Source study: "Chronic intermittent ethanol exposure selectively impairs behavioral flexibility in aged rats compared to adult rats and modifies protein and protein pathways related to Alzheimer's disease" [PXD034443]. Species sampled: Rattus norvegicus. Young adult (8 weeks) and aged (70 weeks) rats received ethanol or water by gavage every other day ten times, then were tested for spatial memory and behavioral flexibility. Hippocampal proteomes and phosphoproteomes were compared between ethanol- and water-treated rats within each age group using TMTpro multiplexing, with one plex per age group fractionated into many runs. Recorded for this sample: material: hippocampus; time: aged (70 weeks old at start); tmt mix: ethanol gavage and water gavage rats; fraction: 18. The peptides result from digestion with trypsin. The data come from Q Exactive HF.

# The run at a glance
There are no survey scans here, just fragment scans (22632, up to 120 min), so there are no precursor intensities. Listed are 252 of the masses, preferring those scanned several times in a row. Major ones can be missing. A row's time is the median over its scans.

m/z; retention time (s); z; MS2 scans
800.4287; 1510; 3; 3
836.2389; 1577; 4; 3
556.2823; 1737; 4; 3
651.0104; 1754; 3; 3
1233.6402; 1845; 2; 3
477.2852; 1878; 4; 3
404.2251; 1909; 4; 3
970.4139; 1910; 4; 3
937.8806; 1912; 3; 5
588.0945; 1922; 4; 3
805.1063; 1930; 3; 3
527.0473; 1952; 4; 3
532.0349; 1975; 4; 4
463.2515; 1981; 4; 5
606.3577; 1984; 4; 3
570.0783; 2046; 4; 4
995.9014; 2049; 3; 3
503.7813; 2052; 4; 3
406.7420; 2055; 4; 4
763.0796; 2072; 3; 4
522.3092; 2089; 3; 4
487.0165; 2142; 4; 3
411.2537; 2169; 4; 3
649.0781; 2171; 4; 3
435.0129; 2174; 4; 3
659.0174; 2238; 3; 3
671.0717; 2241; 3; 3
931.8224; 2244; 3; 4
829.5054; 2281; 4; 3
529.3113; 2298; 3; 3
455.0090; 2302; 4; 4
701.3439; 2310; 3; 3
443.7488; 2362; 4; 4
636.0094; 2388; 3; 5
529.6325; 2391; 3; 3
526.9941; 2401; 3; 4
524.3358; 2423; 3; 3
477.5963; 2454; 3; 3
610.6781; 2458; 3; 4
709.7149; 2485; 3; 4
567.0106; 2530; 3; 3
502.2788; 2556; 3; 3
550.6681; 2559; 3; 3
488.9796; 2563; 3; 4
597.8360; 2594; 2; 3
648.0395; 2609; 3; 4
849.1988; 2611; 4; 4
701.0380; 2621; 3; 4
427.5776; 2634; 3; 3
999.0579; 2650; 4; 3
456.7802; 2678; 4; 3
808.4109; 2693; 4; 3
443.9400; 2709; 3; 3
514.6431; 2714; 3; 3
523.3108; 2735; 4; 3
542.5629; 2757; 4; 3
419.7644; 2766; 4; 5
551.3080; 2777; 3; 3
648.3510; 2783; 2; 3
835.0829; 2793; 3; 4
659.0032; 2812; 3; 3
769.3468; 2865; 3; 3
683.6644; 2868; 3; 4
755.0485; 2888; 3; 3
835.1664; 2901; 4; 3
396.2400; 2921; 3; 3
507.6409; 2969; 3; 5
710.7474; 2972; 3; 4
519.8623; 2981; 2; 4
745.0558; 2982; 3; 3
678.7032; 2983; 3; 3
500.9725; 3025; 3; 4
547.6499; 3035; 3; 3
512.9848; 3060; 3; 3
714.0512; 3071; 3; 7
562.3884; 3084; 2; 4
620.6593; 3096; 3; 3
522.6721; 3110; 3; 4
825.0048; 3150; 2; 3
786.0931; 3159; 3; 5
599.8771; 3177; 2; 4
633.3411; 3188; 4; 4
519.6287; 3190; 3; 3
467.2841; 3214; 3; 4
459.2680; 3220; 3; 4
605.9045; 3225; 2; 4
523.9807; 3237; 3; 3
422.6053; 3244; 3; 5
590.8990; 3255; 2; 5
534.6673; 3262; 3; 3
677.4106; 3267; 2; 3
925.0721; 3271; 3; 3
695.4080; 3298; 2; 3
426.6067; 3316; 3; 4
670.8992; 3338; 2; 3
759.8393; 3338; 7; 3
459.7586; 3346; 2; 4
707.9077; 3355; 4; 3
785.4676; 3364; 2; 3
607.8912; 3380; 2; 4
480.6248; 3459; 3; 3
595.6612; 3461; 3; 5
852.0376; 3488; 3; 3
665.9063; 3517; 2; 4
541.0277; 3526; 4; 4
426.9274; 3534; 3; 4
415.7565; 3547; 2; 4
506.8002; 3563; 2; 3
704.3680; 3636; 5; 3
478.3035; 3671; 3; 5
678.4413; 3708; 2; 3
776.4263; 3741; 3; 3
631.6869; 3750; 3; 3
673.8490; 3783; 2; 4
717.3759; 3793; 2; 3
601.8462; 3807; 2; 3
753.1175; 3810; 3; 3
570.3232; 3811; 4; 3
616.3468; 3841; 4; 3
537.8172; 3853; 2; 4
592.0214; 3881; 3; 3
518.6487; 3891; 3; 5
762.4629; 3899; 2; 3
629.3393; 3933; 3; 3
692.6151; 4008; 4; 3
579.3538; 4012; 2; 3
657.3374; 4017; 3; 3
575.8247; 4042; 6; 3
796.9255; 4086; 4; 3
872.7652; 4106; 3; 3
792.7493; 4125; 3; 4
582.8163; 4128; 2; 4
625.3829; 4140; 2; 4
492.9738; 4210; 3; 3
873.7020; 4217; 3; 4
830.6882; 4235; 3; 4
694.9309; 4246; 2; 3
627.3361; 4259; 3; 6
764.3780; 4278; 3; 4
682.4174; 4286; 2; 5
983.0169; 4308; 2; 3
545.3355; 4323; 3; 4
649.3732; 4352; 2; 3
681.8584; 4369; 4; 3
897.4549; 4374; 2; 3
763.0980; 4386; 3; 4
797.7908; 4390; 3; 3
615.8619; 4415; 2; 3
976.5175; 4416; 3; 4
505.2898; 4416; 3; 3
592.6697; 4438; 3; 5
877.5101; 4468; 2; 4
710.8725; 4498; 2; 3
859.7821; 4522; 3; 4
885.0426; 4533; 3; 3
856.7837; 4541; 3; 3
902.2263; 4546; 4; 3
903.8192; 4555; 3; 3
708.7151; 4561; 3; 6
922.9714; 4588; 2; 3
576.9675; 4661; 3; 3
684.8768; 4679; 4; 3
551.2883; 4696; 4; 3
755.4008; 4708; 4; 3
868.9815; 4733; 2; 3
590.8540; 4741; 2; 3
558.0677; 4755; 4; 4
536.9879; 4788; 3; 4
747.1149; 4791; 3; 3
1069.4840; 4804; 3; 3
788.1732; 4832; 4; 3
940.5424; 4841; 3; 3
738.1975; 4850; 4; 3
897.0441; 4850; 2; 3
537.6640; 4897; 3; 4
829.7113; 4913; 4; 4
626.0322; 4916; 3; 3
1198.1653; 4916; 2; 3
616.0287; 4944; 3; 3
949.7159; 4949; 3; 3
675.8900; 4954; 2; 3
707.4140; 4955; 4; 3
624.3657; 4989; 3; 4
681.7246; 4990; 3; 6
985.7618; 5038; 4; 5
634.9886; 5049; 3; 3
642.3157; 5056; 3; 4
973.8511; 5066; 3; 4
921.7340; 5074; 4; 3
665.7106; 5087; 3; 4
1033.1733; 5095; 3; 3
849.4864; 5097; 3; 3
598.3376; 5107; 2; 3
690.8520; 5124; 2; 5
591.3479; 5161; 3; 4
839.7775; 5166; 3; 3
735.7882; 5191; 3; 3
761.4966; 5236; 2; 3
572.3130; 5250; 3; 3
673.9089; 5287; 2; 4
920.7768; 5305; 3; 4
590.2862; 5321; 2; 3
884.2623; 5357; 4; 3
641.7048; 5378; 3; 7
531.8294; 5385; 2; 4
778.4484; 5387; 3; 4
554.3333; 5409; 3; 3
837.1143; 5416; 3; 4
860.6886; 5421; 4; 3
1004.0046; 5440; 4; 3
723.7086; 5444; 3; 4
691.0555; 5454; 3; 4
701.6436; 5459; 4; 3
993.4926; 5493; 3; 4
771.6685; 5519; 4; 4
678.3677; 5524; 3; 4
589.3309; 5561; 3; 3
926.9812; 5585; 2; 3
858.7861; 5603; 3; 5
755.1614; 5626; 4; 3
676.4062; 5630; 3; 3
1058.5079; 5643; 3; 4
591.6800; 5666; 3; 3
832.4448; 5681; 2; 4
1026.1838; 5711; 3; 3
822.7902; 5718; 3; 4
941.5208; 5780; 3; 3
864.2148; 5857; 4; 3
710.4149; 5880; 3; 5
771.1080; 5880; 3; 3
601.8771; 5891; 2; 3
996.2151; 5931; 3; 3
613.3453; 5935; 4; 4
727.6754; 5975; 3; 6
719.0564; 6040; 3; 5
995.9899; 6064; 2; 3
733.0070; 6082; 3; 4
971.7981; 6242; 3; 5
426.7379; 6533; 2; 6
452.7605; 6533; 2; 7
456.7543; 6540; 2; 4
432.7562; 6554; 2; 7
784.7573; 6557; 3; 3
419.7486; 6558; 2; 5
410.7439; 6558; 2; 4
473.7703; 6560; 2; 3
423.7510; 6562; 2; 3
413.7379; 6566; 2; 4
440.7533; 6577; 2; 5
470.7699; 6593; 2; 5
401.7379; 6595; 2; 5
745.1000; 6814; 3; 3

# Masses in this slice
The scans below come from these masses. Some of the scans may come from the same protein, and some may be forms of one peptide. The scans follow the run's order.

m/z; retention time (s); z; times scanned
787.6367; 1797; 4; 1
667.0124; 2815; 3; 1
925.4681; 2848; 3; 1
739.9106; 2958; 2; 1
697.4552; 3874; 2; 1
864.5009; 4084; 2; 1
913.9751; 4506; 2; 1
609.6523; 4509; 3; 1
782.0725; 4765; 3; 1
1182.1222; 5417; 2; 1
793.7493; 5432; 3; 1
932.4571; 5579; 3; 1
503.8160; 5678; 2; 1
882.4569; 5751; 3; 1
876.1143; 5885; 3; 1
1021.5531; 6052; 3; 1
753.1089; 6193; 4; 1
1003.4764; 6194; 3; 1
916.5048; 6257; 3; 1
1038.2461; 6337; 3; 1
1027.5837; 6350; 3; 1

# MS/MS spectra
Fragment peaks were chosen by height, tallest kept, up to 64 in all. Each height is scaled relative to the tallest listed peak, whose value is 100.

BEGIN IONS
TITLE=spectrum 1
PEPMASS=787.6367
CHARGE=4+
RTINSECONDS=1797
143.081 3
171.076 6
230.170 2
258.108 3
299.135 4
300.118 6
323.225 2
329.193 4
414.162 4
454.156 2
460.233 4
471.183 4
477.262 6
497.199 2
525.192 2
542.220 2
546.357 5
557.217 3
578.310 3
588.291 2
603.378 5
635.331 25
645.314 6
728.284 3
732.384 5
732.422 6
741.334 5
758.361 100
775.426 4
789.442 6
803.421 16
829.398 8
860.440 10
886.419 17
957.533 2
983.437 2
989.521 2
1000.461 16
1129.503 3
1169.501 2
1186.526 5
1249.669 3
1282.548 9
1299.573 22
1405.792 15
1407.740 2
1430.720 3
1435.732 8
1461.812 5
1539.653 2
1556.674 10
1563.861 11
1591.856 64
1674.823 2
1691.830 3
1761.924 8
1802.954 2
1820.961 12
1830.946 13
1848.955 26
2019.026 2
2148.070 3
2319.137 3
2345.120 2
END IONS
Possible sequences:
#1 [TMTpro]-GDTGPAGP[Oxidation]K[TMTpro]GEP[Oxidation]GSP[Oxidation]GENGAP[Oxidation]GQMGPR	medium
Source protein: Collagen alpha-1(I) chain (Col1a1, P02454), if the peptide is right
Annotation:
| m/z | ion |
|---|---|
| 143.08 | GP[Oxidation]-CO internal |
| 171.08 | GP[Oxidation] internal |
| 258.11 | P[Oxidation]GS internal |
| 299.14 | P[Oxidation]GQ internal |
| 300.12 | GEP[Oxidation] internal |
| 329.19 | y3 |
| 414.16 | P[Oxidation]GEN internal |
| 460.23 | y4 |
| 471.18 | P[Oxidation]GENG internal |
| 477.26 | b2 |
| 542.22 | P[Oxidation]GENGA internal |
| 546.36 | P[Oxidation]K[TMTpro] internal |
| 557.22 | P[Oxidation]GSP[Oxidation]GE internal |
| 578.31 | b3 |
| 588.29 | y5 |
| 603.38 | GP[Oxidation]K[TMTpro] internal |
| 635.33 | b4 |
| 645.31 | y6 |
| 732.38 | b5 |
| 732.42 | P[Oxidation]K[TMTpro]GE internal |
| 741.33 | y7-NH3 |
| 758.36 | y7 |
| 775.43 | a6 |
| 803.42 | b6 |
| 829.40 | y8 |
| 860.44 | b7 |
| 886.42 | y9 |
| 983.44 | y10-NH3 |
| 1000.46 | y10 |
| 1129.50 | y11 |
| 1169.50 | y12-NH3 |
| 1186.53 | y12 |
| 1282.55 | y13-NH3 |
| 1299.57 | y13 |
| 1405.79 | b9 |
| 1539.65 | y16-NH3 |
| 1556.67 | y16 |
| 1563.86 | a11 |
| 1591.86 | b11 |
| 1761.92 | b13 |
| 1820.96 | a14 |
| 1830.95 | b14-H2O |
| 1848.96 | b14 |
| 2019.03 | b16 |
| 2148.07 | b17 |
| 2319.14 | b19 |
| 2345.12 | y21 |

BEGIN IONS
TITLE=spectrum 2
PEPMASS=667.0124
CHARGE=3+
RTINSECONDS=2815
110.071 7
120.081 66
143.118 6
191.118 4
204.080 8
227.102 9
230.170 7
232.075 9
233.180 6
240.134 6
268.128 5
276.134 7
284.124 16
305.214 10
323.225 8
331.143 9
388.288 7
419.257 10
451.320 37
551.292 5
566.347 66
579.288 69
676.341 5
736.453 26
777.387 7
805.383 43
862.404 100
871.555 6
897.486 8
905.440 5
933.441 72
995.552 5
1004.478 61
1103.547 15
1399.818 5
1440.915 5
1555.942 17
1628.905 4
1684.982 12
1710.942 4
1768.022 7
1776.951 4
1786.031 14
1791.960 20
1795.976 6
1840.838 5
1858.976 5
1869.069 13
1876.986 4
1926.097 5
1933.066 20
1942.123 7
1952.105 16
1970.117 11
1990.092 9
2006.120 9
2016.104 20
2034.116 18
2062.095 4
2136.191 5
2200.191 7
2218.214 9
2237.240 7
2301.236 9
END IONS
Possible sequences:
#1 [TMTpro]-NC[Carbamidomethyl]PEGAAVC[Carbamidomethyl]AVDK[TMTpro]	high
Source protein: Cation-independent mannose-6-phosphate receptor (Igf2r, G3V824)
Annotation:
| m/z | ion |
|---|---|
| 204.08 | C[Carbamidomethyl]A-CO internal |
| 227.10 | PE internal |
| 232.08 | C[Carbamidomethyl]A internal |
| 284.12 | PEG internal |
| 305.21 | cleaved tag |
| 331.14 | AVC[Carbamidomethyl] internal |
| 419.26 | b1 |
| 451.32 | y1 |
| 551.29 | a2 |
| 566.35 | y2 |
| 579.29 | b2 |
| 676.34 | b3 |
| 736.45 | y4 |
| 777.39 | a4 |
| 805.38 | b4 |
| 862.40 | b5 |
| 933.44 | b6 |
| 995.55 | y6 |
| 1004.48 | b7 |
| 1103.55 | b8 |

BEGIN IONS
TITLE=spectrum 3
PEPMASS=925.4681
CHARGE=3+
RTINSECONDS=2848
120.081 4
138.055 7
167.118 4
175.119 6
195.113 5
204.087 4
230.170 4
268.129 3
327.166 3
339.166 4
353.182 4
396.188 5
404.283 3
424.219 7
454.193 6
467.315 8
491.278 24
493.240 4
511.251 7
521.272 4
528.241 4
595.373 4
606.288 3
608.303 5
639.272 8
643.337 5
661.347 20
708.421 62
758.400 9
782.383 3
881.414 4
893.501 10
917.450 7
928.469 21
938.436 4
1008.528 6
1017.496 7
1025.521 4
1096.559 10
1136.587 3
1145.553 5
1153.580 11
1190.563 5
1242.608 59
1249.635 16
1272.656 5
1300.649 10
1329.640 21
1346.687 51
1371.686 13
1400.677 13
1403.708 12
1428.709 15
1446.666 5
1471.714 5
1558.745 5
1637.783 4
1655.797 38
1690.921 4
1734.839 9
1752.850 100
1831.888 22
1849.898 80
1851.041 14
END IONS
Possible sequences:
#1 [TMTpro]-GEP[Oxidation]GPP[Oxidation]GPAGFAGP[Oxidation]P[Oxidation]GADGQP[Oxidation]GAK[TMTpro]	low
Source protein: Collagen alpha-1(I) chain (Col1a1, P02454), if the peptide is right
Annotation:
| m/z | ion |
|---|---|
| 120.08 | imm. F |
| 268.13 | P[Oxidation]GP internal |
| 339.17 | P[Oxidation]GPA internal |
| 396.19 | P[Oxidation]GPAG internal |
| 491.28 | b2 |
| 493.24 | PP[Oxidation]GPAG internal |
| 643.34 | b4-H2O |
| 661.35 | b4 |
| 758.40 | b5 |
| 928.47 | b7 |
| 1025.52 | b8 |
| 1096.56 | b9 |
| 1153.58 | b10 |
| 1272.66 | a11 |
| 1300.65 | b11 |
| 1346.69 | y11 |
| 1371.69 | b12 |
| 1403.71 | y12 |
| 1428.71 | b13 |

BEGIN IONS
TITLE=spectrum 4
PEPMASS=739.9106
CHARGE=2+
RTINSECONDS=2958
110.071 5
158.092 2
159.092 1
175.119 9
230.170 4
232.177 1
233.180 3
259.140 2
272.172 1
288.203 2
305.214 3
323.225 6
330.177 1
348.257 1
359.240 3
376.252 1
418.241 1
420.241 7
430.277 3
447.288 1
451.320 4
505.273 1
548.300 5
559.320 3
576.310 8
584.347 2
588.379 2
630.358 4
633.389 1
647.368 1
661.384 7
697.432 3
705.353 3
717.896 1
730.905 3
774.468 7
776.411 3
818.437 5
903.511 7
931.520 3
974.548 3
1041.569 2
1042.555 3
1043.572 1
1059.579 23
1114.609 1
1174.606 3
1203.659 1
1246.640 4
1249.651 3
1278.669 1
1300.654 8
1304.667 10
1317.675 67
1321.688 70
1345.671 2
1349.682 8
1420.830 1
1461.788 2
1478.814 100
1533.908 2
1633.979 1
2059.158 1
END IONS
Possible sequences:
#1 [TMTpro]-DQLLEASAATR	high
Source protein: Inositol 1,4,5-trisphosphate-gated calcium channel ITPR1 (Itpr1, P29994)
Annotation:
| m/z | ion |
|---|---|
| 158.09 | y1-NH3 |
| 175.12 | y1 |
| 259.14 | y2-NH3 |
| 305.21 | cleaved tag |
| 330.18 | y3-NH3 |
| 418.24 | y4 |
| 420.24 | b1 |
| 505.27 | y5 |
| 548.30 | b2 |
| 576.31 | y6 |
| 633.39 | a3 |
| 661.38 | b3 |
| 705.35 | y7 |
| 730.91 | prec-H2O^2+ |
| 774.47 | b4 |
| 818.44 | y8 |
| 903.51 | b5 |
| 931.52 | y9 |
| 974.55 | b6 |
| 1041.57 | y10-H2O |
| 1042.56 | y10-NH3 |
| 1043.57 | b7-H2O |
| 1059.58 | y10 |
| 1114.61 | b8-H2O |
| 1203.66 | b9 |
| 1478.81 | prec |

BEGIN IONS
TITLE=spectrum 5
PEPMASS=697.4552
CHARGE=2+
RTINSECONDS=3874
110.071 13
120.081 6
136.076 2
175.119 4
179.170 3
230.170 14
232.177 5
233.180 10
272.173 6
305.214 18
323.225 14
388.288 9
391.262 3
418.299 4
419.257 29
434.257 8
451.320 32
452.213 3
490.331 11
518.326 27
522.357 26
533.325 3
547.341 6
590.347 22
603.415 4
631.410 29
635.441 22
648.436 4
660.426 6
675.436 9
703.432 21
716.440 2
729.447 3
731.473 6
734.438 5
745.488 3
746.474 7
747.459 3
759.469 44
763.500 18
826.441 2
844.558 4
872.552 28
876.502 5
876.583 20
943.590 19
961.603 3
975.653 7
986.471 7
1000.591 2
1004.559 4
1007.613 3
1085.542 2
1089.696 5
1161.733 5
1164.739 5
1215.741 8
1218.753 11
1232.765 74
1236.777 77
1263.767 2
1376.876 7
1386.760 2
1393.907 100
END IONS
Possible sequences:
#1 [TMTpro]-NVLQLAK[TMTpro]	fairly high
#2 [TMTpro]-NVLQIAK[TMTpro]	very low
Leucine and isoleucine cannot be told apart here.
Source protein: Ganglioside-induced differentiation-associated-protein 2 (Gdap2, Q66H63)
Annotation (top candidate):
| m/z | ion |
|---|---|
| 305.21 | cleaved tag |
| 391.26 | a1 |
| 419.26 | b1 |
| 451.32 | y1 |
| 490.33 | a2 |
| 518.33 | b2 |
| 522.36 | y2 |
| 603.42 | a3 |
| 631.41 | b3 |
| 635.44 | y3 |
| 731.47 | a4 |
| 745.49 | y4-H2O |
| 746.47 | y4-NH3 |
| 759.47 | b4 |
| 763.50 | y4 |
| 844.56 | a5 |
| 872.55 | b5 |
| 876.58 | y5 |
| 943.59 | b6 |
| 975.65 | y6 |
| 1393.91 | prec |

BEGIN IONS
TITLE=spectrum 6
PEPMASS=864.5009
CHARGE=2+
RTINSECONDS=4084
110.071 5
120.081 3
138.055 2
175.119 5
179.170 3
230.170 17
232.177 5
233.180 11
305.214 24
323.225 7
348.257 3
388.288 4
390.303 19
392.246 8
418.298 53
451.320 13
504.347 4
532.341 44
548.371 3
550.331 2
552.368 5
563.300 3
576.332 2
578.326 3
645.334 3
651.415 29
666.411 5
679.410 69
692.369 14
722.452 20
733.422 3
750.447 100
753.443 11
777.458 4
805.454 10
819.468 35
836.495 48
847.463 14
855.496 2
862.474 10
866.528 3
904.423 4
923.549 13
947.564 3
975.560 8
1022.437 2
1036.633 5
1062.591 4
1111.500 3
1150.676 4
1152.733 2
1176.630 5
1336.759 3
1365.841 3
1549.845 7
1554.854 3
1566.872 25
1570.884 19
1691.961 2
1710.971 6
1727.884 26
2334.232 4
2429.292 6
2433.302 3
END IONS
Possible sequences:
#1 [TMTpro]-SWNLGLSNTK[TMTpro]	high
Source protein: Cation-independent mannose-6-phosphate receptor (Igf2r, G3V824)
Annotation:
| m/z | ion |
|---|---|
| 305.21 | cleaved tag |
| 392.25 | b1 |
| 451.32 | y1 |
| 550.33 | a2 |
| 552.37 | y2 |
| 578.33 | b2 |
| 666.41 | y3 |
| 692.37 | b3 |
| 753.44 | y4 |
| 777.46 | a4 |
| 805.45 | b4 |
| 855.50 | prec-H2O^2+ |
| 862.47 | b5 |
| 866.53 | y5 |
| 923.55 | y6 |
| 947.56 | a6 |
| 975.56 | b6 |
| 1036.63 | y7 |
| 1062.59 | b7 |
| 1150.68 | y8 |
| 1176.63 | b8 |
| 1336.76 | y9 |

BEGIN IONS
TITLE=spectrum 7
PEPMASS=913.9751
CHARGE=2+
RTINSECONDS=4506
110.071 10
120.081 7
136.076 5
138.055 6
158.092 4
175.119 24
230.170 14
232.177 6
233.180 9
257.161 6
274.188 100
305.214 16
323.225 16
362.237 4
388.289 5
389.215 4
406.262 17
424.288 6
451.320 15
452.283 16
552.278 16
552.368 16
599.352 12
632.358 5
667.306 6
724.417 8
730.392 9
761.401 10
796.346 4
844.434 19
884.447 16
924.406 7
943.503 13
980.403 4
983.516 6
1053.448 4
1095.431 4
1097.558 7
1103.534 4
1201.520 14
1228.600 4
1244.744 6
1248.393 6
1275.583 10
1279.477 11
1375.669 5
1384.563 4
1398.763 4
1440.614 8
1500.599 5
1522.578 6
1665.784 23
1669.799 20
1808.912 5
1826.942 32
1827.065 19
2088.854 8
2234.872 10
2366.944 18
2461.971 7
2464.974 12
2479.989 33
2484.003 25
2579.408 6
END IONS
Possible sequences:
#1 [TMTpro]-FFMNVC[Carbamidomethyl]GDTK[TMTpro]	high
Source protein: Cation-independent mannose-6-phosphate receptor (Igf2r, G3V824)
Annotation:
| m/z | ion |
|---|---|
| 120.08 | imm. F |
| 305.21 | cleaved tag |
| 424.29 | a1 |
| 451.32 | y1 |
| 452.28 | b1 |
| 552.37 | y2 |
| 599.35 | b2 |
| 724.42 | y4 |
| 730.39 | b3 |
| 844.43 | b4 |
| 884.45 | y5 |
| 943.50 | b5 |
| 983.52 | y6 |
| 1097.56 | y7 |
| 1103.53 | b6 |
| 1228.60 | y8 |
| 1275.58 | b8 |
| 1375.67 | y9 |
| 1826.94 | prec |

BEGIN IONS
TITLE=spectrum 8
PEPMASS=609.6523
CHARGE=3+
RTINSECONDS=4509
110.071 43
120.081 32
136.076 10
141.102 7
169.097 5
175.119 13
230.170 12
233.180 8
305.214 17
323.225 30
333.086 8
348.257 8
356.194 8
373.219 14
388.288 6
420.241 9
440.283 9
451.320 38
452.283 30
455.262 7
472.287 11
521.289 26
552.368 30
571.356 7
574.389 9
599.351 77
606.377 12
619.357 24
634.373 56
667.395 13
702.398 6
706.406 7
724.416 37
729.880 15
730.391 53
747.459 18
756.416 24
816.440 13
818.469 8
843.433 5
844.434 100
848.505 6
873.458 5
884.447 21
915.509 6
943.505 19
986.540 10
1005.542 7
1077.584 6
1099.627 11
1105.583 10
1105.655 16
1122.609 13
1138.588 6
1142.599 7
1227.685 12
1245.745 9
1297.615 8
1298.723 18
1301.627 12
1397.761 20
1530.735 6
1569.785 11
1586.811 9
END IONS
Same neutral mass as scan 7, in a different charge state and at about the same time. Recurring here: scan 7's b2, b3, b4, b5, y1, y2, y4 and y5.
Possible sequences:
#1 [TMTpro]-FFMNVC[Carbamidomethyl]GDTK[TMTpro]	high
Source protein: Cation-independent mannose-6-phosphate receptor (Igf2r, G3V824)
Annotation:
| m/z | ion |
|---|---|
| 120.08 | imm. F |
| 305.21 | cleaved tag |
| 333.09 | C[Carbamidomethyl]GD internal |
| 451.32 | y1 |
| 452.28 | b1 |
| 552.37 | y2 |
| 571.36 | a2 |
| 599.35 | b2 |
| 667.40 | y3 |
| 702.40 | a3 |
| 706.41 | y4-H2O |
| 724.42 | y4 |
| 730.39 | b3 |
| 816.44 | a4 |
| 844.43 | b4 |
| 884.45 | y5 |
| 915.51 | a5 |
| 943.51 | b5 |

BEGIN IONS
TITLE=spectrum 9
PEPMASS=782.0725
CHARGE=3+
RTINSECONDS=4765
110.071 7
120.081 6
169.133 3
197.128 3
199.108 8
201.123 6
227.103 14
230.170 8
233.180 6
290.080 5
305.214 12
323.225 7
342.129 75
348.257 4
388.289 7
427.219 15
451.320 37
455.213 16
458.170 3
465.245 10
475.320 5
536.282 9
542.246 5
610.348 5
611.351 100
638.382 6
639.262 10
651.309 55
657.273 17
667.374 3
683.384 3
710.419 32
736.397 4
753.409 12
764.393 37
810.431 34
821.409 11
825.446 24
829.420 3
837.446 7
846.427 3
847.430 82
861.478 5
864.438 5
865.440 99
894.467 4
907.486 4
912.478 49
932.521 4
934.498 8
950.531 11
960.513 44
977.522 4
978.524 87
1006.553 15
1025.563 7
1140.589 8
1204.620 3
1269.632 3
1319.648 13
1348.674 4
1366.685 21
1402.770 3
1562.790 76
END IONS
Possible sequences:
#1 [TMTpro]-C[Carbamidomethyl]ADLTLPEDISDVC[Carbamidomethyl]K[TMTpro]	high
Source protein: TBC1 domain containing kinase (Tbck, A0ABK0M685)
Annotation:
| m/z | ion |
|---|---|
| 199.11 | PE-CO internal |
| 201.12 | IS internal |
| 227.10 | PE internal |
| 305.21 | cleaved tag |
| 342.13 | PED internal |
| 451.32 | y1 |
| 455.21 | LPED internal |
| 465.25 | b1 |
| 536.28 | b2 |
| 542.25 | PEDIS internal |
| 611.35 | y2 |
| 651.31 | b3 |
| 657.27 | PEDISD internal |
| 710.42 | y3 |
| 736.40 | a4 |
| 764.39 | b4 |
| 825.45 | y4 |
| 837.45 | a5 |
| 847.43 | b5-H2O |
| 865.44 | b5 |
| 894.47 | y5-H2O |
| 912.48 | y5 |
| 950.53 | a6 |
| 960.51 | b6-H2O |
| 978.52 | b6 |
| 1025.56 | y6 |
| 1140.59 | y7 |
| 1204.62 | b8 |
| 1269.63 | y8 |
| 1319.65 | b9 |
| 1348.67 | y9-H2O |
| 1366.69 | y9 |

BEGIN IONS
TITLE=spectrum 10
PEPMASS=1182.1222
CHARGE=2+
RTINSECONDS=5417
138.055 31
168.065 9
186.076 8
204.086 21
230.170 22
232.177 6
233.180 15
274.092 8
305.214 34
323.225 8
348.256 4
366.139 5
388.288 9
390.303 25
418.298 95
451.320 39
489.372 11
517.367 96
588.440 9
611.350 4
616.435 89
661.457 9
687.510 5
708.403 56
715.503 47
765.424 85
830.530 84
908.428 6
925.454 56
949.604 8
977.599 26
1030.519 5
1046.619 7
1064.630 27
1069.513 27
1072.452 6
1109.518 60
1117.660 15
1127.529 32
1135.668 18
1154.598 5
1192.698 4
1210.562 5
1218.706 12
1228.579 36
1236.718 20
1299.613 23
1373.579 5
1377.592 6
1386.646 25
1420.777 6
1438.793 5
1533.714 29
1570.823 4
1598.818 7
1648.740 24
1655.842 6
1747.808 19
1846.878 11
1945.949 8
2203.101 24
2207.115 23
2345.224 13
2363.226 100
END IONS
Possible sequences:
#1 [TMTpro]-LVVVDFSATW[Oxidation]C[Carbamidomethyl]GPC[Carbamidomethyl]K[TMTpro]	fairly high
Source protein: Thioredoxin (Txn, P11232)
Annotation:
| m/z | ion |
|---|---|
| 305.21 | cleaved tag |
| 390.30 | a1 |
| 418.30 | b1 |
| 451.32 | y1 |
| 489.37 | a2 |
| 517.37 | b2 |
| 588.44 | a3 |
| 611.35 | y2 |
| 616.44 | b3 |
| 687.51 | a4 |
| 708.40 | y3 |
| 715.50 | b4 |
| 765.42 | y4 |
| 830.53 | b5 |
| 908.43 | y5-NH3 |
| 925.45 | y5 |
| 949.60 | a6 |
| 977.60 | b6 |
| 1046.62 | b7-H2O |
| 1064.63 | b7 |
| 1117.66 | b8-H2O |
| 1127.53 | y6 |
| 1135.67 | b8 |
| 1210.56 | y7-H2O |
| 1218.71 | b9-H2O |
| 1228.58 | y7 |
| 1236.72 | b9 |
| 1299.61 | y8 |
| 1386.65 | y9 |
| 1420.78 | b10-H2O |
| 1438.79 | b10 |
| 1533.71 | y10 |
| 1570.82 | a11 |
| 1598.82 | b11 |
| 1648.74 | y11 |
| 1655.84 | b12 |
| 1747.81 | y12 |
| 1846.88 | y13 |
| 1945.95 | y14 |
| 2363.23 | prec |

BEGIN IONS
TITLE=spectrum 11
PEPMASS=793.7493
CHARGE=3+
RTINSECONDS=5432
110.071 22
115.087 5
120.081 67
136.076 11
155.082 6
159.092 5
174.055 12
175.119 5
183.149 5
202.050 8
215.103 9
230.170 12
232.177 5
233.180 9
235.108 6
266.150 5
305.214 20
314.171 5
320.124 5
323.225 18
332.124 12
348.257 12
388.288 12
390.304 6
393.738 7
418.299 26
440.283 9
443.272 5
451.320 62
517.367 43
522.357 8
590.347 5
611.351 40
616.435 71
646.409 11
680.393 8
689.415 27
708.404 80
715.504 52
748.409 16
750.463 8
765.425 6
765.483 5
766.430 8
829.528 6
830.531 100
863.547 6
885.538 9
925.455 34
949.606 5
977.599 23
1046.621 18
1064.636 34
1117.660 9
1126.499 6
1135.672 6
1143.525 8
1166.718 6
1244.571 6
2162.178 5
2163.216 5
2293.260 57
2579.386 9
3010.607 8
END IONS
Relative to scan 10, the neutral mass is about 16.00 Da heavier. Recurring here: that scan's b6, b7, b8, y1, y2, y3, y4 and y5. Moved by the same mass: scan 10's y6 to 1143.53, y7 to 1244.57.
Possible sequences:
#1 [TMTpro]-LVVVDFSATW[Dioxidation]C[Carbamidomethyl]GPC[Carbamidomethyl]K[TMTpro]	fairly high
Source protein: Thioredoxin (Txn, P11232)
Annotation:
| m/z | ion |
|---|---|
| 120.08 | imm. F |
| 155.08 | GP internal |
| 159.09 | imm. W |
| 215.10 | VD internal |
| 235.11 | FS internal |
| 305.21 | cleaved tag |
| 314.17 | VVD internal |
| 320.12 | TW[Dioxidation] internal |
| 390.30 | a1 |
| 418.30 | b1 |
| 451.32 | y1 |
| 517.37 | b2 |
| 611.35 | y2 |
| 616.44 | b3 |
| 708.40 | y3 |
| 715.50 | b4 |
| 765.43 | y4 |
| 830.53 | b5 |
| 925.46 | y5 |
| 949.61 | a6 |
| 977.60 | b6 |
| 1046.62 | b7-H2O |
| 1064.64 | b7 |
| 1117.66 | b8-H2O |
| 1126.50 | y6-NH3 |
| 1135.67 | b8 |
| 1143.53 | y6 |
| 1244.57 | y7 |

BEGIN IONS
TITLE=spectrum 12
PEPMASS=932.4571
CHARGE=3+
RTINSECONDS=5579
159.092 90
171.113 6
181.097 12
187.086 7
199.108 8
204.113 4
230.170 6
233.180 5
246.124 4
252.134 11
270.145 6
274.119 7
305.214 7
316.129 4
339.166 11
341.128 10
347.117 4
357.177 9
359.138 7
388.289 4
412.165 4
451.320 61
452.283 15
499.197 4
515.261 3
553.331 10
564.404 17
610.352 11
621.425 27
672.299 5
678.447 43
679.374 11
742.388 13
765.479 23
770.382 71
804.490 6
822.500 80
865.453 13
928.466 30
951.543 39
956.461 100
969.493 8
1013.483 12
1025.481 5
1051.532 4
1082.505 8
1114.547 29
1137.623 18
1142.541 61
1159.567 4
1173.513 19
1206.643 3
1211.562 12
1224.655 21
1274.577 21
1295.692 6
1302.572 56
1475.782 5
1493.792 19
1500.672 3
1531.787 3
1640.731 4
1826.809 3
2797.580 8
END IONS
Possible sequences:
#1 [TMTpro]-FTGC[Carbamidomethyl]WWC[Carbamidomethyl]PTASWEGSGGLK[TMTpro]	high
Source protein: dipeptidyl-peptidase IV (Dpp9, A0A8I6GBE0)
Annotation:
| m/z | ion |
|---|---|
| 159.09 | imm. W |
| 171.11 | GL internal |
| 181.10 | PT-H2O internal |
| 199.11 | PT internal |
| 246.12 | SW-CO internal |
| 252.13 | PTA-H2O internal |
| 270.15 | PTA internal |
| 274.12 | SW internal |
| 305.21 | cleaved tag |
| 316.13 | WE internal |
| 341.13 | C[Carbamidomethyl]PT-H2O internal |
| 347.12 | C[Carbamidomethyl]W internal |
| 357.18 | PTAS internal |
| 359.14 | C[Carbamidomethyl]PT internal |
| 451.32 | y1 |
| 452.28 | b1 |
| 553.33 | b2 |
| 564.40 | y2 |
| 610.35 | b3 |
| 621.43 | y3 |
| 672.30 | PTASWE internal |
| 678.45 | y4 |
| 742.39 | a4 |
| 765.48 | y5 |
| 770.38 | b4 |
| 804.49 | y6-H2O |
| 822.50 | y6 |
| 928.47 | a5 |
| 951.54 | y7 |
| 956.46 | b5 |
| 1114.55 | a6 |
| 1137.62 | y8 |
| 1142.54 | b6 |
| 1206.64 | y9-H2O |
| 1224.66 | y9 |
| 1274.58 | a7 |
| 1295.69 | y10 |
| 1302.57 | b7 |
| 1475.78 | y12-H2O |
| 1493.79 | y12 |
| 1500.67 | b9 |
| 1640.73 | b11-H2O |
| 1826.81 | b12-H2O |

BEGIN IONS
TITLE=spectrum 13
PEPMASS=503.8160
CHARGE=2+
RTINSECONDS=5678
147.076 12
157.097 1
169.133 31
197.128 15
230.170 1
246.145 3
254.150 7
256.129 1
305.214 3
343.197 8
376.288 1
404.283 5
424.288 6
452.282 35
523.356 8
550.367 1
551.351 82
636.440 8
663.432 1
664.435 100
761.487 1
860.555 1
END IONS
Possible sequences: unidentified

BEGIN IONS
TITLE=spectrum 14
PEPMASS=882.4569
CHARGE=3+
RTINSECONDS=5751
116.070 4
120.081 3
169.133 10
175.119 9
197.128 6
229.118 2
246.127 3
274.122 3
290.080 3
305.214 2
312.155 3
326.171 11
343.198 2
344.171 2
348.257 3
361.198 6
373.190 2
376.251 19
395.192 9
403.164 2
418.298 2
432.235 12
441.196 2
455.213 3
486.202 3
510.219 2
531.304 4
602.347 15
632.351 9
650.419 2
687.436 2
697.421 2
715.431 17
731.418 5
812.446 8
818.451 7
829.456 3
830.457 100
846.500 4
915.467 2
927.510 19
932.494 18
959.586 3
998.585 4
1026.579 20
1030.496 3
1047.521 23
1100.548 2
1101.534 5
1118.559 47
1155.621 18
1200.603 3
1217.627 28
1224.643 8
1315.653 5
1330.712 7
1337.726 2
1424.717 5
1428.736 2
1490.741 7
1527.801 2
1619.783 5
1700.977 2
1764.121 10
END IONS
Possible sequences:
#1 [TMTpro]-APEIDPVEC[Carbamidomethyl]LVADNSVTVAWR	high
Source protein: Fibronectin type III and SPRY domain containing 1-like (Fsd1l, A0A0G2JZ60)
Annotation:
| m/z | ion |
|---|---|
| 169.13 | PV-CO internal |
| 175.12 | y1 |
| 197.13 | PV internal |
| 229.12 | ID internal |
| 246.13 | C[Carbamidomethyl]L-CO internal |
| 274.12 | C[Carbamidomethyl]L internal |
| 290.08 | EC[Carbamidomethyl] internal |
| 305.21 | cleaved tag |
| 312.16 | DPV internal |
| 326.17 | IDP internal |
| 344.17 | y2-NH3 |
| 348.26 | a1 |
| 361.20 | y2 |
| 373.19 | C[Carbamidomethyl]LV internal |
| 376.25 | b1 |
| 403.16 | EC[Carbamidomethyl]L internal |
| 432.24 | y3 |
| 441.20 | DPVE internal |
| 455.21 | PEID internal |
| 486.20 | PVEC[Carbamidomethyl] internal |
| 531.30 | y4 |
| 602.35 | b3 |
| 632.35 | y5 |
| 687.44 | a4 |
| 697.42 | b4-H2O |
| 715.43 | b4 |
| 731.42 | y6 |
| 812.45 | b5-H2O |
| 818.45 | y7 |
| 830.46 | b5 |
| 915.47 | y8-NH3 |
| 927.51 | b6 |
| 932.49 | y8 |
| 998.59 | a7 |
| 1026.58 | b7 |
| 1030.50 | y9-NH3 |
| 1047.52 | y9 |
| 1100.55 | y10-H2O |
| 1101.53 | y10-NH3 |
| 1118.56 | y10 |
| 1155.62 | b8 |
| 1200.60 | y11-NH3 |
| 1217.63 | y11 |
| 1315.65 | b9 |
| 1330.71 | y12 |
| 1428.74 | b10 |
| 1490.74 | y13 |
| 1527.80 | b11 |
| 1619.78 | y14 |

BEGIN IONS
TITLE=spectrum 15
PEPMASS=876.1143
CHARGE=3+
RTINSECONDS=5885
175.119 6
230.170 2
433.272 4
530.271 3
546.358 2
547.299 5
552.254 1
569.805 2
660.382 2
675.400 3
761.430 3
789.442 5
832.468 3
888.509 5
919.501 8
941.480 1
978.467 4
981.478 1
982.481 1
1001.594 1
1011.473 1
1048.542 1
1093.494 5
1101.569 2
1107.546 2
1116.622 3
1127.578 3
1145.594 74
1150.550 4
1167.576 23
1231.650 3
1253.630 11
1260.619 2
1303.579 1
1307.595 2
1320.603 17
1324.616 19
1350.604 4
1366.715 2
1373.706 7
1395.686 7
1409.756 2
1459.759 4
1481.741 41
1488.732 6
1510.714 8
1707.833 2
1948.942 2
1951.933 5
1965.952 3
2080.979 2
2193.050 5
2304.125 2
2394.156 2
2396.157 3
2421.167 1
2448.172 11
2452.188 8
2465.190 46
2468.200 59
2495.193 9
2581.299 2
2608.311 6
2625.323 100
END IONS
Possible sequences:
#1 [TMTpro]-QLENVLDDLDPESATLPAGFR + a sodium ion in place of a proton (+21.982 Da) (site open)	fairly high
Source protein: Tropomodulin-2 (Tmod2, P70566)
Annotation:
| m/z | ion |
|---|---|
| 175.12 | y1 |
| 433.27 | b1 |
| 530.27 | y5-NH3 |
| 546.36 | b2 |
| 547.30 | y5 |
| 660.38 | y6 |
| 675.40 | b3 |
| 761.43 | y7 |
| 789.44 | b4 |
| 832.47 | y8 |
| 888.51 | b5 |
| 919.50 | y9 |
| 1001.59 | b6 |
| 1048.54 | y10 |
| 1116.62 | b7 |
| 1127.58 | y11-H2O |
| 1145.59 | y11 |
| 1253.63 | b8 |
| 1260.62 | y12 |
| 1366.72 | b9 |
| 1373.71 | y13 |
| 1481.74 | b10 |
| 1510.71 | y14 |
| 1707.83 | b12 |
| 1948.94 | b15-H2O |
| 1951.93 | y18 |
| 2080.98 | y19 |

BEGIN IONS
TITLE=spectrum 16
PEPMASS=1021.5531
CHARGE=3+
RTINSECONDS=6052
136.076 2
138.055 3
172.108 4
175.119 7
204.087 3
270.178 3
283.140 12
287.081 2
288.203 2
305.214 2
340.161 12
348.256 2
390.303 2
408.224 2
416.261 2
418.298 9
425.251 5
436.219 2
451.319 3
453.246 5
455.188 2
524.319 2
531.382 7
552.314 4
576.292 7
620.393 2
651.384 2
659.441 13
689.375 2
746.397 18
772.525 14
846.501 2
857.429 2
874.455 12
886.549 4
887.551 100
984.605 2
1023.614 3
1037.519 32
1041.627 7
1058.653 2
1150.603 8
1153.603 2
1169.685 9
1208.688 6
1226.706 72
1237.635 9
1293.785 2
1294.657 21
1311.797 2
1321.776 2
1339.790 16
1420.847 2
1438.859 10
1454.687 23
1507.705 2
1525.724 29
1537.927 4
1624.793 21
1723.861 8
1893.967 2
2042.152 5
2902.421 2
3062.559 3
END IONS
Possible sequences:
#1 [TMTpro]-ILQLDPGQGLVVAC[Carbamidomethyl]GSIYQGLC[Carbamidomethyl]QLR	high
Source protein: Plexin-D1 (Plxnd1, D4AA77)
Annotation:
| m/z | ion |
|---|---|
| 136.08 | imm. Y |
| 175.12 | y1 |
| 283.14 | PGQ internal |
| 288.20 | y2 |
| 305.21 | cleaved tag |
| 340.16 | PGQG internal |
| 390.30 | a1 |
| 416.26 | y3 |
| 418.30 | b1 |
| 453.25 | PGQGL internal |
| 531.38 | b2 |
| 552.31 | PGQGLV internal |
| 576.29 | y4 |
| 659.44 | b3 |
| 689.38 | y5 |
| 746.40 | y6 |
| 772.53 | b4 |
| 857.43 | y7-NH3 |
| 874.46 | y7 |
| 887.55 | b5 |
| 984.61 | b6 |
| 1023.61 | b7-H2O |
| 1037.52 | y8 |
| 1041.63 | b7 |
| 1150.60 | y9 |
| 1169.69 | b8 |
| 1208.69 | b9-H2O |
| 1226.71 | b9 |
| 1237.64 | y10 |
| 1294.66 | y11 |
| 1311.80 | a10 |
| 1321.78 | b10-H2O |
| 1339.79 | b10 |
| 1420.85 | b11-H2O |
| 1438.86 | b11 |
| 1454.69 | y12 |
| 1507.71 | y13-H2O |
| 1525.72 | y13 |
| 1537.93 | b12 |
| 1624.79 | y14 |
| 1723.86 | y15 |
| 1893.97 | y17 |

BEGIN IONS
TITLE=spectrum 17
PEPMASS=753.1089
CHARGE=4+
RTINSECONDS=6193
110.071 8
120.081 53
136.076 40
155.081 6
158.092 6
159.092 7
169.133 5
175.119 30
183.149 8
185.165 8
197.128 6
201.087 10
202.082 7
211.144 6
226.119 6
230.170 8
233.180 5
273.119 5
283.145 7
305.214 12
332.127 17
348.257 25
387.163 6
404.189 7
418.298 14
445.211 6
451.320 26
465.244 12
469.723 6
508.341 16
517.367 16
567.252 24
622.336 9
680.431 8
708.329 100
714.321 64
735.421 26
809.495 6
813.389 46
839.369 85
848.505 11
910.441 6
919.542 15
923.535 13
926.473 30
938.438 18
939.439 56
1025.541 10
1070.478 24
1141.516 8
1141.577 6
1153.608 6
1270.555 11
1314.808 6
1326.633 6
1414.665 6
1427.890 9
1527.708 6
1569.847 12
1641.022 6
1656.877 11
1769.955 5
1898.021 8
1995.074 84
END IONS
Possible sequences:
#1 [TMTpro]-C[Carbamidomethyl]QDMVMAELVNSGEDVLVFYNDR isolated at M+1	high
Source protein: Inositol 1,4,5-trisphosphate-gated calcium channel ITPR1 (Itpr1, P29994)
Annotation:
| m/z | ion |
|---|---|
| 120.08 | imm. F |
| 136.08 | imm. Y |
| 158.09 | y1-NH3 |
| 175.12 | y1 |
| 201.09 | AE internal |
| 202.08 | NS internal |
| 273.12 | y2-NH3 |
| 305.21 | cleaved tag |
| 332.13 | MAE internal |
| 387.16 | y3-NH3 |
| 404.19 | y3 |
| 445.21 | MAEL internal |
| 465.24 | b1 |
| 567.25 | y4 |
| 708.33 | b3 |
| 714.32 | y5 |
| 813.39 | y6 |
| 839.37 | b4 |
| 910.44 | a5 |
| 926.47 | y7 |
| 938.44 | b5 |
| 939.44 | b5 isotope |
| 1025.54 | y8 |
| 1326.63 | y11 |
| 1527.71 | y13 |

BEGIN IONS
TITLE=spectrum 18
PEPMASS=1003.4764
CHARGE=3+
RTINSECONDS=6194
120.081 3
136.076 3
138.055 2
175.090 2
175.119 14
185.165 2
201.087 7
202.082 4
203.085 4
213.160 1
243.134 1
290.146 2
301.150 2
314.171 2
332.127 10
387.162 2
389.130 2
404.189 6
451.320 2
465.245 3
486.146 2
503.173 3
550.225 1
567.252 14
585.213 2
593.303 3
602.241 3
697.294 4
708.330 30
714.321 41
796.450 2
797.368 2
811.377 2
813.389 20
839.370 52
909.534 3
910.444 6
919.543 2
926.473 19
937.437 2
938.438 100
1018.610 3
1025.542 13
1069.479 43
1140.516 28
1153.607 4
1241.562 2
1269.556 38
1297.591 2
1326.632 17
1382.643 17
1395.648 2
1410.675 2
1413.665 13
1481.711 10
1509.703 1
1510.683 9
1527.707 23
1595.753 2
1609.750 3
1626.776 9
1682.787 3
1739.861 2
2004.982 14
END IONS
Possible sequences:
#1 [TMTpro]-C[Carbamidomethyl]QDMVMAELVNSGEDVLVFYNDR	high
Source protein: Inositol 1,4,5-trisphosphate-gated calcium channel ITPR1 (Itpr1, P29994)
Annotation:
| m/z | ion |
|---|---|
| 120.08 | imm. F |
| 136.08 | imm. Y |
| 175.09 | MA-CO internal |
| 175.12 | y1 |
| 185.17 | LV-CO internal |
| 201.09 | AE internal |
| 202.08 | NS internal |
| 203.09 | MA internal |
| 213.16 | LV internal |
| 243.13 | EL internal |
| 290.15 | y2 |
| 301.15 | VNS internal |
| 314.17 | AEL internal |
| 332.13 | MAE internal |
| 387.16 | y3-NH3 |
| 389.13 | SGED internal |
| 404.19 | y3 |
| 465.25 | b1 |
| 550.23 | y4-NH3 |
| 567.25 | y4 |
| 593.30 | b2 |
| 697.29 | y5-NH3 |
| 708.33 | b3 |
| 714.32 | y5 |
| 811.38 | a4 |
| 813.39 | y6 |
| 839.37 | b4 |
| 910.44 | a5 |
| 926.47 | y7 |
| 938.44 | b5 |
| 1025.54 | y8 |
| 1069.48 | b6 |
| 1140.52 | b7 |
| 1241.56 | a8 |
| 1269.56 | b8 |
| 1326.63 | y11 |
| 1382.64 | b9 |
| 1395.65 | y12-H2O |
| 1413.67 | y12 |
| 1481.71 | b10 |
| 1509.70 | y13-H2O |
| 1510.68 | y13-NH3 |
| 1527.71 | y13 |
| 1595.75 | b11 |
| 1609.75 | y14-NH3 |
| 1626.78 | y14 |
| 1682.79 | b12 |
| 1739.86 | y15 |
Apparently also in the isolation window: [TMTpro]-VTQYLVDETFVLDDESLYEASLR, charge 3, m/z 1003.85; its peaks: b4 796.45, b5 909.53, y11 1297.59, y12 1410.68

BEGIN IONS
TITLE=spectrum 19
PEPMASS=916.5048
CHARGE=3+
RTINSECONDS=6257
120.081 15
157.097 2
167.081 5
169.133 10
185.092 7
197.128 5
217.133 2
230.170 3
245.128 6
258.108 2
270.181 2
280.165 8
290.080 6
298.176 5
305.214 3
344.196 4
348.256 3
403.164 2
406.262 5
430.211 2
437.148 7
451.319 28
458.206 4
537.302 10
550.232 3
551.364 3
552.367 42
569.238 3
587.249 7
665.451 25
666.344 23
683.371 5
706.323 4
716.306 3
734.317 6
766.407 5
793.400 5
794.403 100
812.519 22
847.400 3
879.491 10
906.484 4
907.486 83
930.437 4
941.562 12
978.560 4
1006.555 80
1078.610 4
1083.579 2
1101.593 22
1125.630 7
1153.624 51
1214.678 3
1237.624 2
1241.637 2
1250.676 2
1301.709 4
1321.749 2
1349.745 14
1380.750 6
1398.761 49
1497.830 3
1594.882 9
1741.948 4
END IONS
Possible sequences:
#1 [TMTpro]-TMEQIVFPVPSIC[Carbamidomethyl]EFLTK[TMTpro]	high
Source protein: Inositol 1,4,5-trisphosphate-gated calcium channel ITPR1 (Itpr1, P29994)
Annotation:
| m/z | ion |
|---|---|
| 120.08 | imm. F |
| 157.10 | PS-CO internal |
| 167.08 | PS-H2O internal |
| 169.13 | PV-CO internal |
| 185.09 | PS internal |
| 197.13 | PV internal |
| 217.13 | FP-CO internal |
| 245.13 | FP internal |
| 258.11 | EQ internal |
| 280.17 | PSI-H2O internal |
| 290.08 | C[Carbamidomethyl]E internal |
| 298.18 | PSI internal |
| 305.21 | cleaved tag |
| 344.20 | VFP internal |
| 403.16 | IC[Carbamidomethyl]E internal |
| 406.26 | b1 |
| 437.15 | C[Carbamidomethyl]EF internal |
| 451.32 | y1 |
| 458.21 | PSIC[Carbamidomethyl] internal |
| 537.30 | b2 |
| 550.23 | IC[Carbamidomethyl]EF internal |
| 552.37 | y2 |
| 587.25 | PSIC[Carbamidomethyl]E internal |
| 665.45 | y3 |
| 666.34 | b3 |
| 734.32 | PSIC[Carbamidomethyl]EF internal |
| 766.41 | a4 |
| 794.40 | b4 |
| 812.52 | y4 |
| 879.49 | a5 |
| 907.49 | b5 |
| 941.56 | y5 |
| 978.56 | a6 |
| 1006.56 | b6 |
| 1083.58 | y6-H2O |
| 1101.59 | y6 |
| 1125.63 | a7 |
| 1153.62 | b7 |
| 1214.68 | y7 |
| 1250.68 | b8 |
| 1301.71 | y8 |
| 1321.75 | a9 |
| 1349.75 | b9 |
| 1380.75 | y9-H2O |
| 1398.76 | y9 |
| 1497.83 | y10 |
| 1594.88 | y11 |
| 1741.95 | y12 |

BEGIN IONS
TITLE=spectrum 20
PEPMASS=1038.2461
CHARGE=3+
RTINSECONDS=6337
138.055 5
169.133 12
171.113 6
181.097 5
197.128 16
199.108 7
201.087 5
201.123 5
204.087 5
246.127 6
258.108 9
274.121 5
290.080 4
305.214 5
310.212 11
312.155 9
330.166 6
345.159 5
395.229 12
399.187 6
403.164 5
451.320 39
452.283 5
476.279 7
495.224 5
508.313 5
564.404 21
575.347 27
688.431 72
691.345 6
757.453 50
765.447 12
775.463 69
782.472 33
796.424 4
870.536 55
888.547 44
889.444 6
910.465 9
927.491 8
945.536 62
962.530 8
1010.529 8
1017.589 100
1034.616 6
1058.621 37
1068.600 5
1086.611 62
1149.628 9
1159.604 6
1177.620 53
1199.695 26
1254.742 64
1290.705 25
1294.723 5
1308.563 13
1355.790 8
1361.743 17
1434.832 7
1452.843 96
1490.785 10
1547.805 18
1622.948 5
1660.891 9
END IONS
Possible sequences:
#1 [TMTpro]-GNVLSLEC[Carbamidomethyl]IAEGLPTPVIYW[Dioxidation]IK[TMTpro]	fairly high
Source protein: Neuronal cell adhesion molecule (Nrcam, P97686)
Annotation:
| m/z | ion |
|---|---|
| 169.13 | PV-CO internal |
| 171.11 | GL internal |
| 181.10 | PT-H2O internal |
| 197.13 | PV internal |
| 199.11 | PT internal |
| 201.09 | AE internal |
| 201.12 | LS internal |
| 246.13 | C[Carbamidomethyl]I-CO internal |
| 258.11 | AEG internal |
| 274.12 | C[Carbamidomethyl]I internal |
| 290.08 | EC[Carbamidomethyl] internal |
| 305.21 | cleaved tag |
| 310.21 | PVI internal |
| 312.16 | SLE-H2O internal |
| 330.17 | SLE internal |
| 345.16 | C[Carbamidomethyl]IA internal |
| 395.23 | PTPV internal |
| 403.16 | LEC[Carbamidomethyl] internal |
| 451.32 | y1 |
| 476.28 | b2 |
| 495.22 | IYW[Dioxidation] internal |
| 508.31 | PTPVI internal |
| 564.40 | y2 |
| 575.35 | b3 |
| 688.43 | b4 |
| 691.35 | PVIYW[Dioxidation] internal |
| 757.45 | b5-H2O |
| 765.45 | y3-NH3 |
| 775.46 | b5 |
| 782.47 | y3 |
| 870.54 | b6-H2O |
| 888.55 | b6 |
| 945.54 | y4 |
| 1017.59 | b7 |
| 1058.62 | y5 |
| 1149.63 | a8 |
| 1159.60 | b8-H2O |
| 1177.62 | b8 |
| 1254.74 | y7 |
| 1290.71 | b9 |
| 1355.79 | y8 |
| 1361.74 | b10 |
| 1434.83 | y9-H2O |
| 1452.84 | y9 |
| 1490.79 | b11 |
| 1547.81 | b12 |
| 1622.95 | y11 |
| 1660.89 | b13 |

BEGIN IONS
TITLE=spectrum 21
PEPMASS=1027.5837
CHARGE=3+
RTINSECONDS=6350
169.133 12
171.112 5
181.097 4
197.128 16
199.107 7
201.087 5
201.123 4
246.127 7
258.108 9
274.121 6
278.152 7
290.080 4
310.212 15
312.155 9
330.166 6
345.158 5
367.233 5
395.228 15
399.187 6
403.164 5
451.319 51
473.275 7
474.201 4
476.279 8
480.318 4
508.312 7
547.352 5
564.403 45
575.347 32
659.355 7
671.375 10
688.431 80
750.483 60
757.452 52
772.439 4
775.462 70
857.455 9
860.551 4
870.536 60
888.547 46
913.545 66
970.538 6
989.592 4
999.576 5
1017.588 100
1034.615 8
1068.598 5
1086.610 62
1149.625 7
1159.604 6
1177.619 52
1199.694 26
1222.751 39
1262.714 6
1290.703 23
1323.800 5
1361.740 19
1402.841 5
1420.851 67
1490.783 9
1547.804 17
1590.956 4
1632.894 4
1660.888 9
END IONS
Compared with scan 20, this peptide measures about 31.99 Da lighter. The peaks in common include that scan's b8, b9, b10, b11, b12, b13, y1 and y2. Shifted by that mass: scan 20's y3 to 750.48, y4 to 913.55, y7 to 1222.75, y8 to 1323.80, y9 to 1420.85.
Possible sequences:
#1 [TMTpro]-GNVLSLEC[Carbamidomethyl]IAEGLPTPVIYWIK[TMTpro]	high
Source protein: Neuronal cell adhesion molecule (Nrcam, P97686)
Annotation:
| m/z | ion |
|---|---|
| 169.13 | PV-CO internal |
| 171.11 | GL internal |
| 181.10 | PT-H2O internal |
| 197.13 | PV internal |
| 199.11 | PT internal |
| 201.09 | AE internal |
| 201.12 | LS internal |
| 246.13 | C[Carbamidomethyl]I-CO internal |
| 258.11 | AEG internal |
| 274.12 | C[Carbamidomethyl]I internal |
| 290.08 | EC[Carbamidomethyl] internal |
| 310.21 | PVI internal |
| 312.16 | SLE-H2O internal |
| 330.17 | SLE internal |
| 345.16 | C[Carbamidomethyl]IA internal |
| 367.23 | y3-NH3^2+ |
| 395.23 | PTPV internal |
| 403.16 | LEC[Carbamidomethyl] internal |
| 451.32 | y1 |
| 473.28 | PVIY internal |
| 474.20 | EC[Carbamidomethyl]IA internal |
| 476.28 | b2 |
| 508.31 | PTPVI internal |
| 547.35 | a3 |
| 564.40 | y2 |
| 575.35 | b3 |
| 659.36 | PVIYW internal |
| 671.38 | PTPVIY internal |
| 688.43 | b4 |
| 750.48 | y3 |
| 757.45 | b5-H2O |
| 772.44 | PVIYWI internal |
| 775.46 | b5 |
| 860.55 | a6 |
| 870.54 | b6-H2O |
| 888.55 | b6 |
| 913.55 | y4 |
| 989.59 | a7 |
| 999.58 | b7-H2O |
| 1017.59 | b7 |
| 1149.63 | a8 |
| 1159.60 | b8-H2O |
| 1177.62 | b8 |
| 1222.75 | y7 |
| 1262.71 | a9 |
| 1290.70 | b9 |
| 1323.80 | y8 |
| 1361.74 | b10 |
| 1402.84 | y9-H2O |
| 1420.85 | y9 |
| 1490.78 | b11 |
| 1547.80 | b12 |
| 1590.96 | y11 |
| 1632.89 | a13 |
| 1660.89 | b13 |

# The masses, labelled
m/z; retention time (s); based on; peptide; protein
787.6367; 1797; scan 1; [TMTpro]-GDTGPAGP[Oxidation]K[TMTpro]GEP[Oxidation]GSP[Oxidation]GENGAP[Oxidation]GQMGPR (uncertain); Col1a1, if the peptide is right
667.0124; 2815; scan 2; [TMTpro]-NC[Carbamidomethyl]PEGAAVC[Carbamidomethyl]AVDK[TMTpro]; Igf2r
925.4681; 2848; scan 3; [TMTpro]-GEP[Oxidation]GPP[Oxidation]GPAGFAGP[Oxidation]P[Oxidation]GADGQP[Oxidation]GAK[TMTpro] (only a guess); Col1a1, if the peptide is right
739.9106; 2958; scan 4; [TMTpro]-DQLLEASAATR; Itpr1
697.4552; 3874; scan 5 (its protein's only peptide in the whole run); [TMTpro]-NVLQLAK[TMTpro]; Gdap2 (rests on one peptide)
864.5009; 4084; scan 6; [TMTpro]-SWNLGLSNTK[TMTpro]; Igf2r
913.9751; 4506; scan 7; [TMTpro]-FFMNVC[Carbamidomethyl]GDTK[TMTpro]; Igf2r
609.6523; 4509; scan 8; [TMTpro]-FFMNVC[Carbamidomethyl]GDTK[TMTpro]; Igf2r
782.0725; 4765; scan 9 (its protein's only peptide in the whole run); [TMTpro]-C[Carbamidomethyl]ADLTLPEDISDVC[Carbamidomethyl]K[TMTpro]; Tbck (rests on one peptide)
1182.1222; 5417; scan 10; [TMTpro]-LVVVDFSATW[Oxidation]C[Carbamidomethyl]GPC[Carbamidomethyl]K[TMTpro]; Txn
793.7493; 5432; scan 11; [TMTpro]-LVVVDFSATW[Dioxidation]C[Carbamidomethyl]GPC[Carbamidomethyl]K[TMTpro]; Txn
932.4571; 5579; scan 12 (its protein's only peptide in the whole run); [TMTpro]-FTGC[Carbamidomethyl]WWC[Carbamidomethyl]PTASWEGSGGLK[TMTpro]; Dpp9 (rests on one peptide)
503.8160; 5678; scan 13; not assigned; -
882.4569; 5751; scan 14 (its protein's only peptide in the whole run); [TMTpro]-APEIDPVEC[Carbamidomethyl]LVADNSVTVAWR; Fsd1l (rests on one peptide)
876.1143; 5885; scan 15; [TMTpro]-QLENVLDDLDPESATLPAGFR plus a sodium ion in place of a proton (+21.982 Da), site not determined; Tmod2
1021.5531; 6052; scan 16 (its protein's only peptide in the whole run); [TMTpro]-ILQLDPGQGLVVAC[Carbamidomethyl]GSIYQGLC[Carbamidomethyl]QLR; Plxnd1 (rests on one peptide)
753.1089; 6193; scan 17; [TMTpro]-C[Carbamidomethyl]QDMVMAELVNSGEDVLVFYNDR isolated at M+1; Itpr1
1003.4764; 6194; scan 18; [TMTpro]-C[Carbamidomethyl]QDMVMAELVNSGEDVLVFYNDR; Itpr1
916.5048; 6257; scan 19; [TMTpro]-TMEQIVFPVPSIC[Carbamidomethyl]EFLTK[TMTpro]; Itpr1
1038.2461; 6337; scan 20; [TMTpro]-GNVLSLEC[Carbamidomethyl]IAEGLPTPVIYW[Dioxidation]IK[TMTpro]; Nrcam
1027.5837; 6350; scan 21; [TMTpro]-GNVLSLEC[Carbamidomethyl]IAEGLPTPVIYWIK[TMTpro]; Nrcam

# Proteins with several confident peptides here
- Scans 2, 6, 7 and 8: 3 peptides of Cation-independent mannose-6-phosphate receptor (Igf2r, G3V824). These scans cover residues 355-364, 523-535 and 680-689 of its 2481 residues.
- Scans 4, 17, 18 and 19: 3 peptides of Inositol 1,4,5-trisphosphate-gated calcium channel ITPR1 (Itpr1, P29994). These scans cover residues 1326-1348, 1914-1924 and 2204-2221 of its 2750 residues.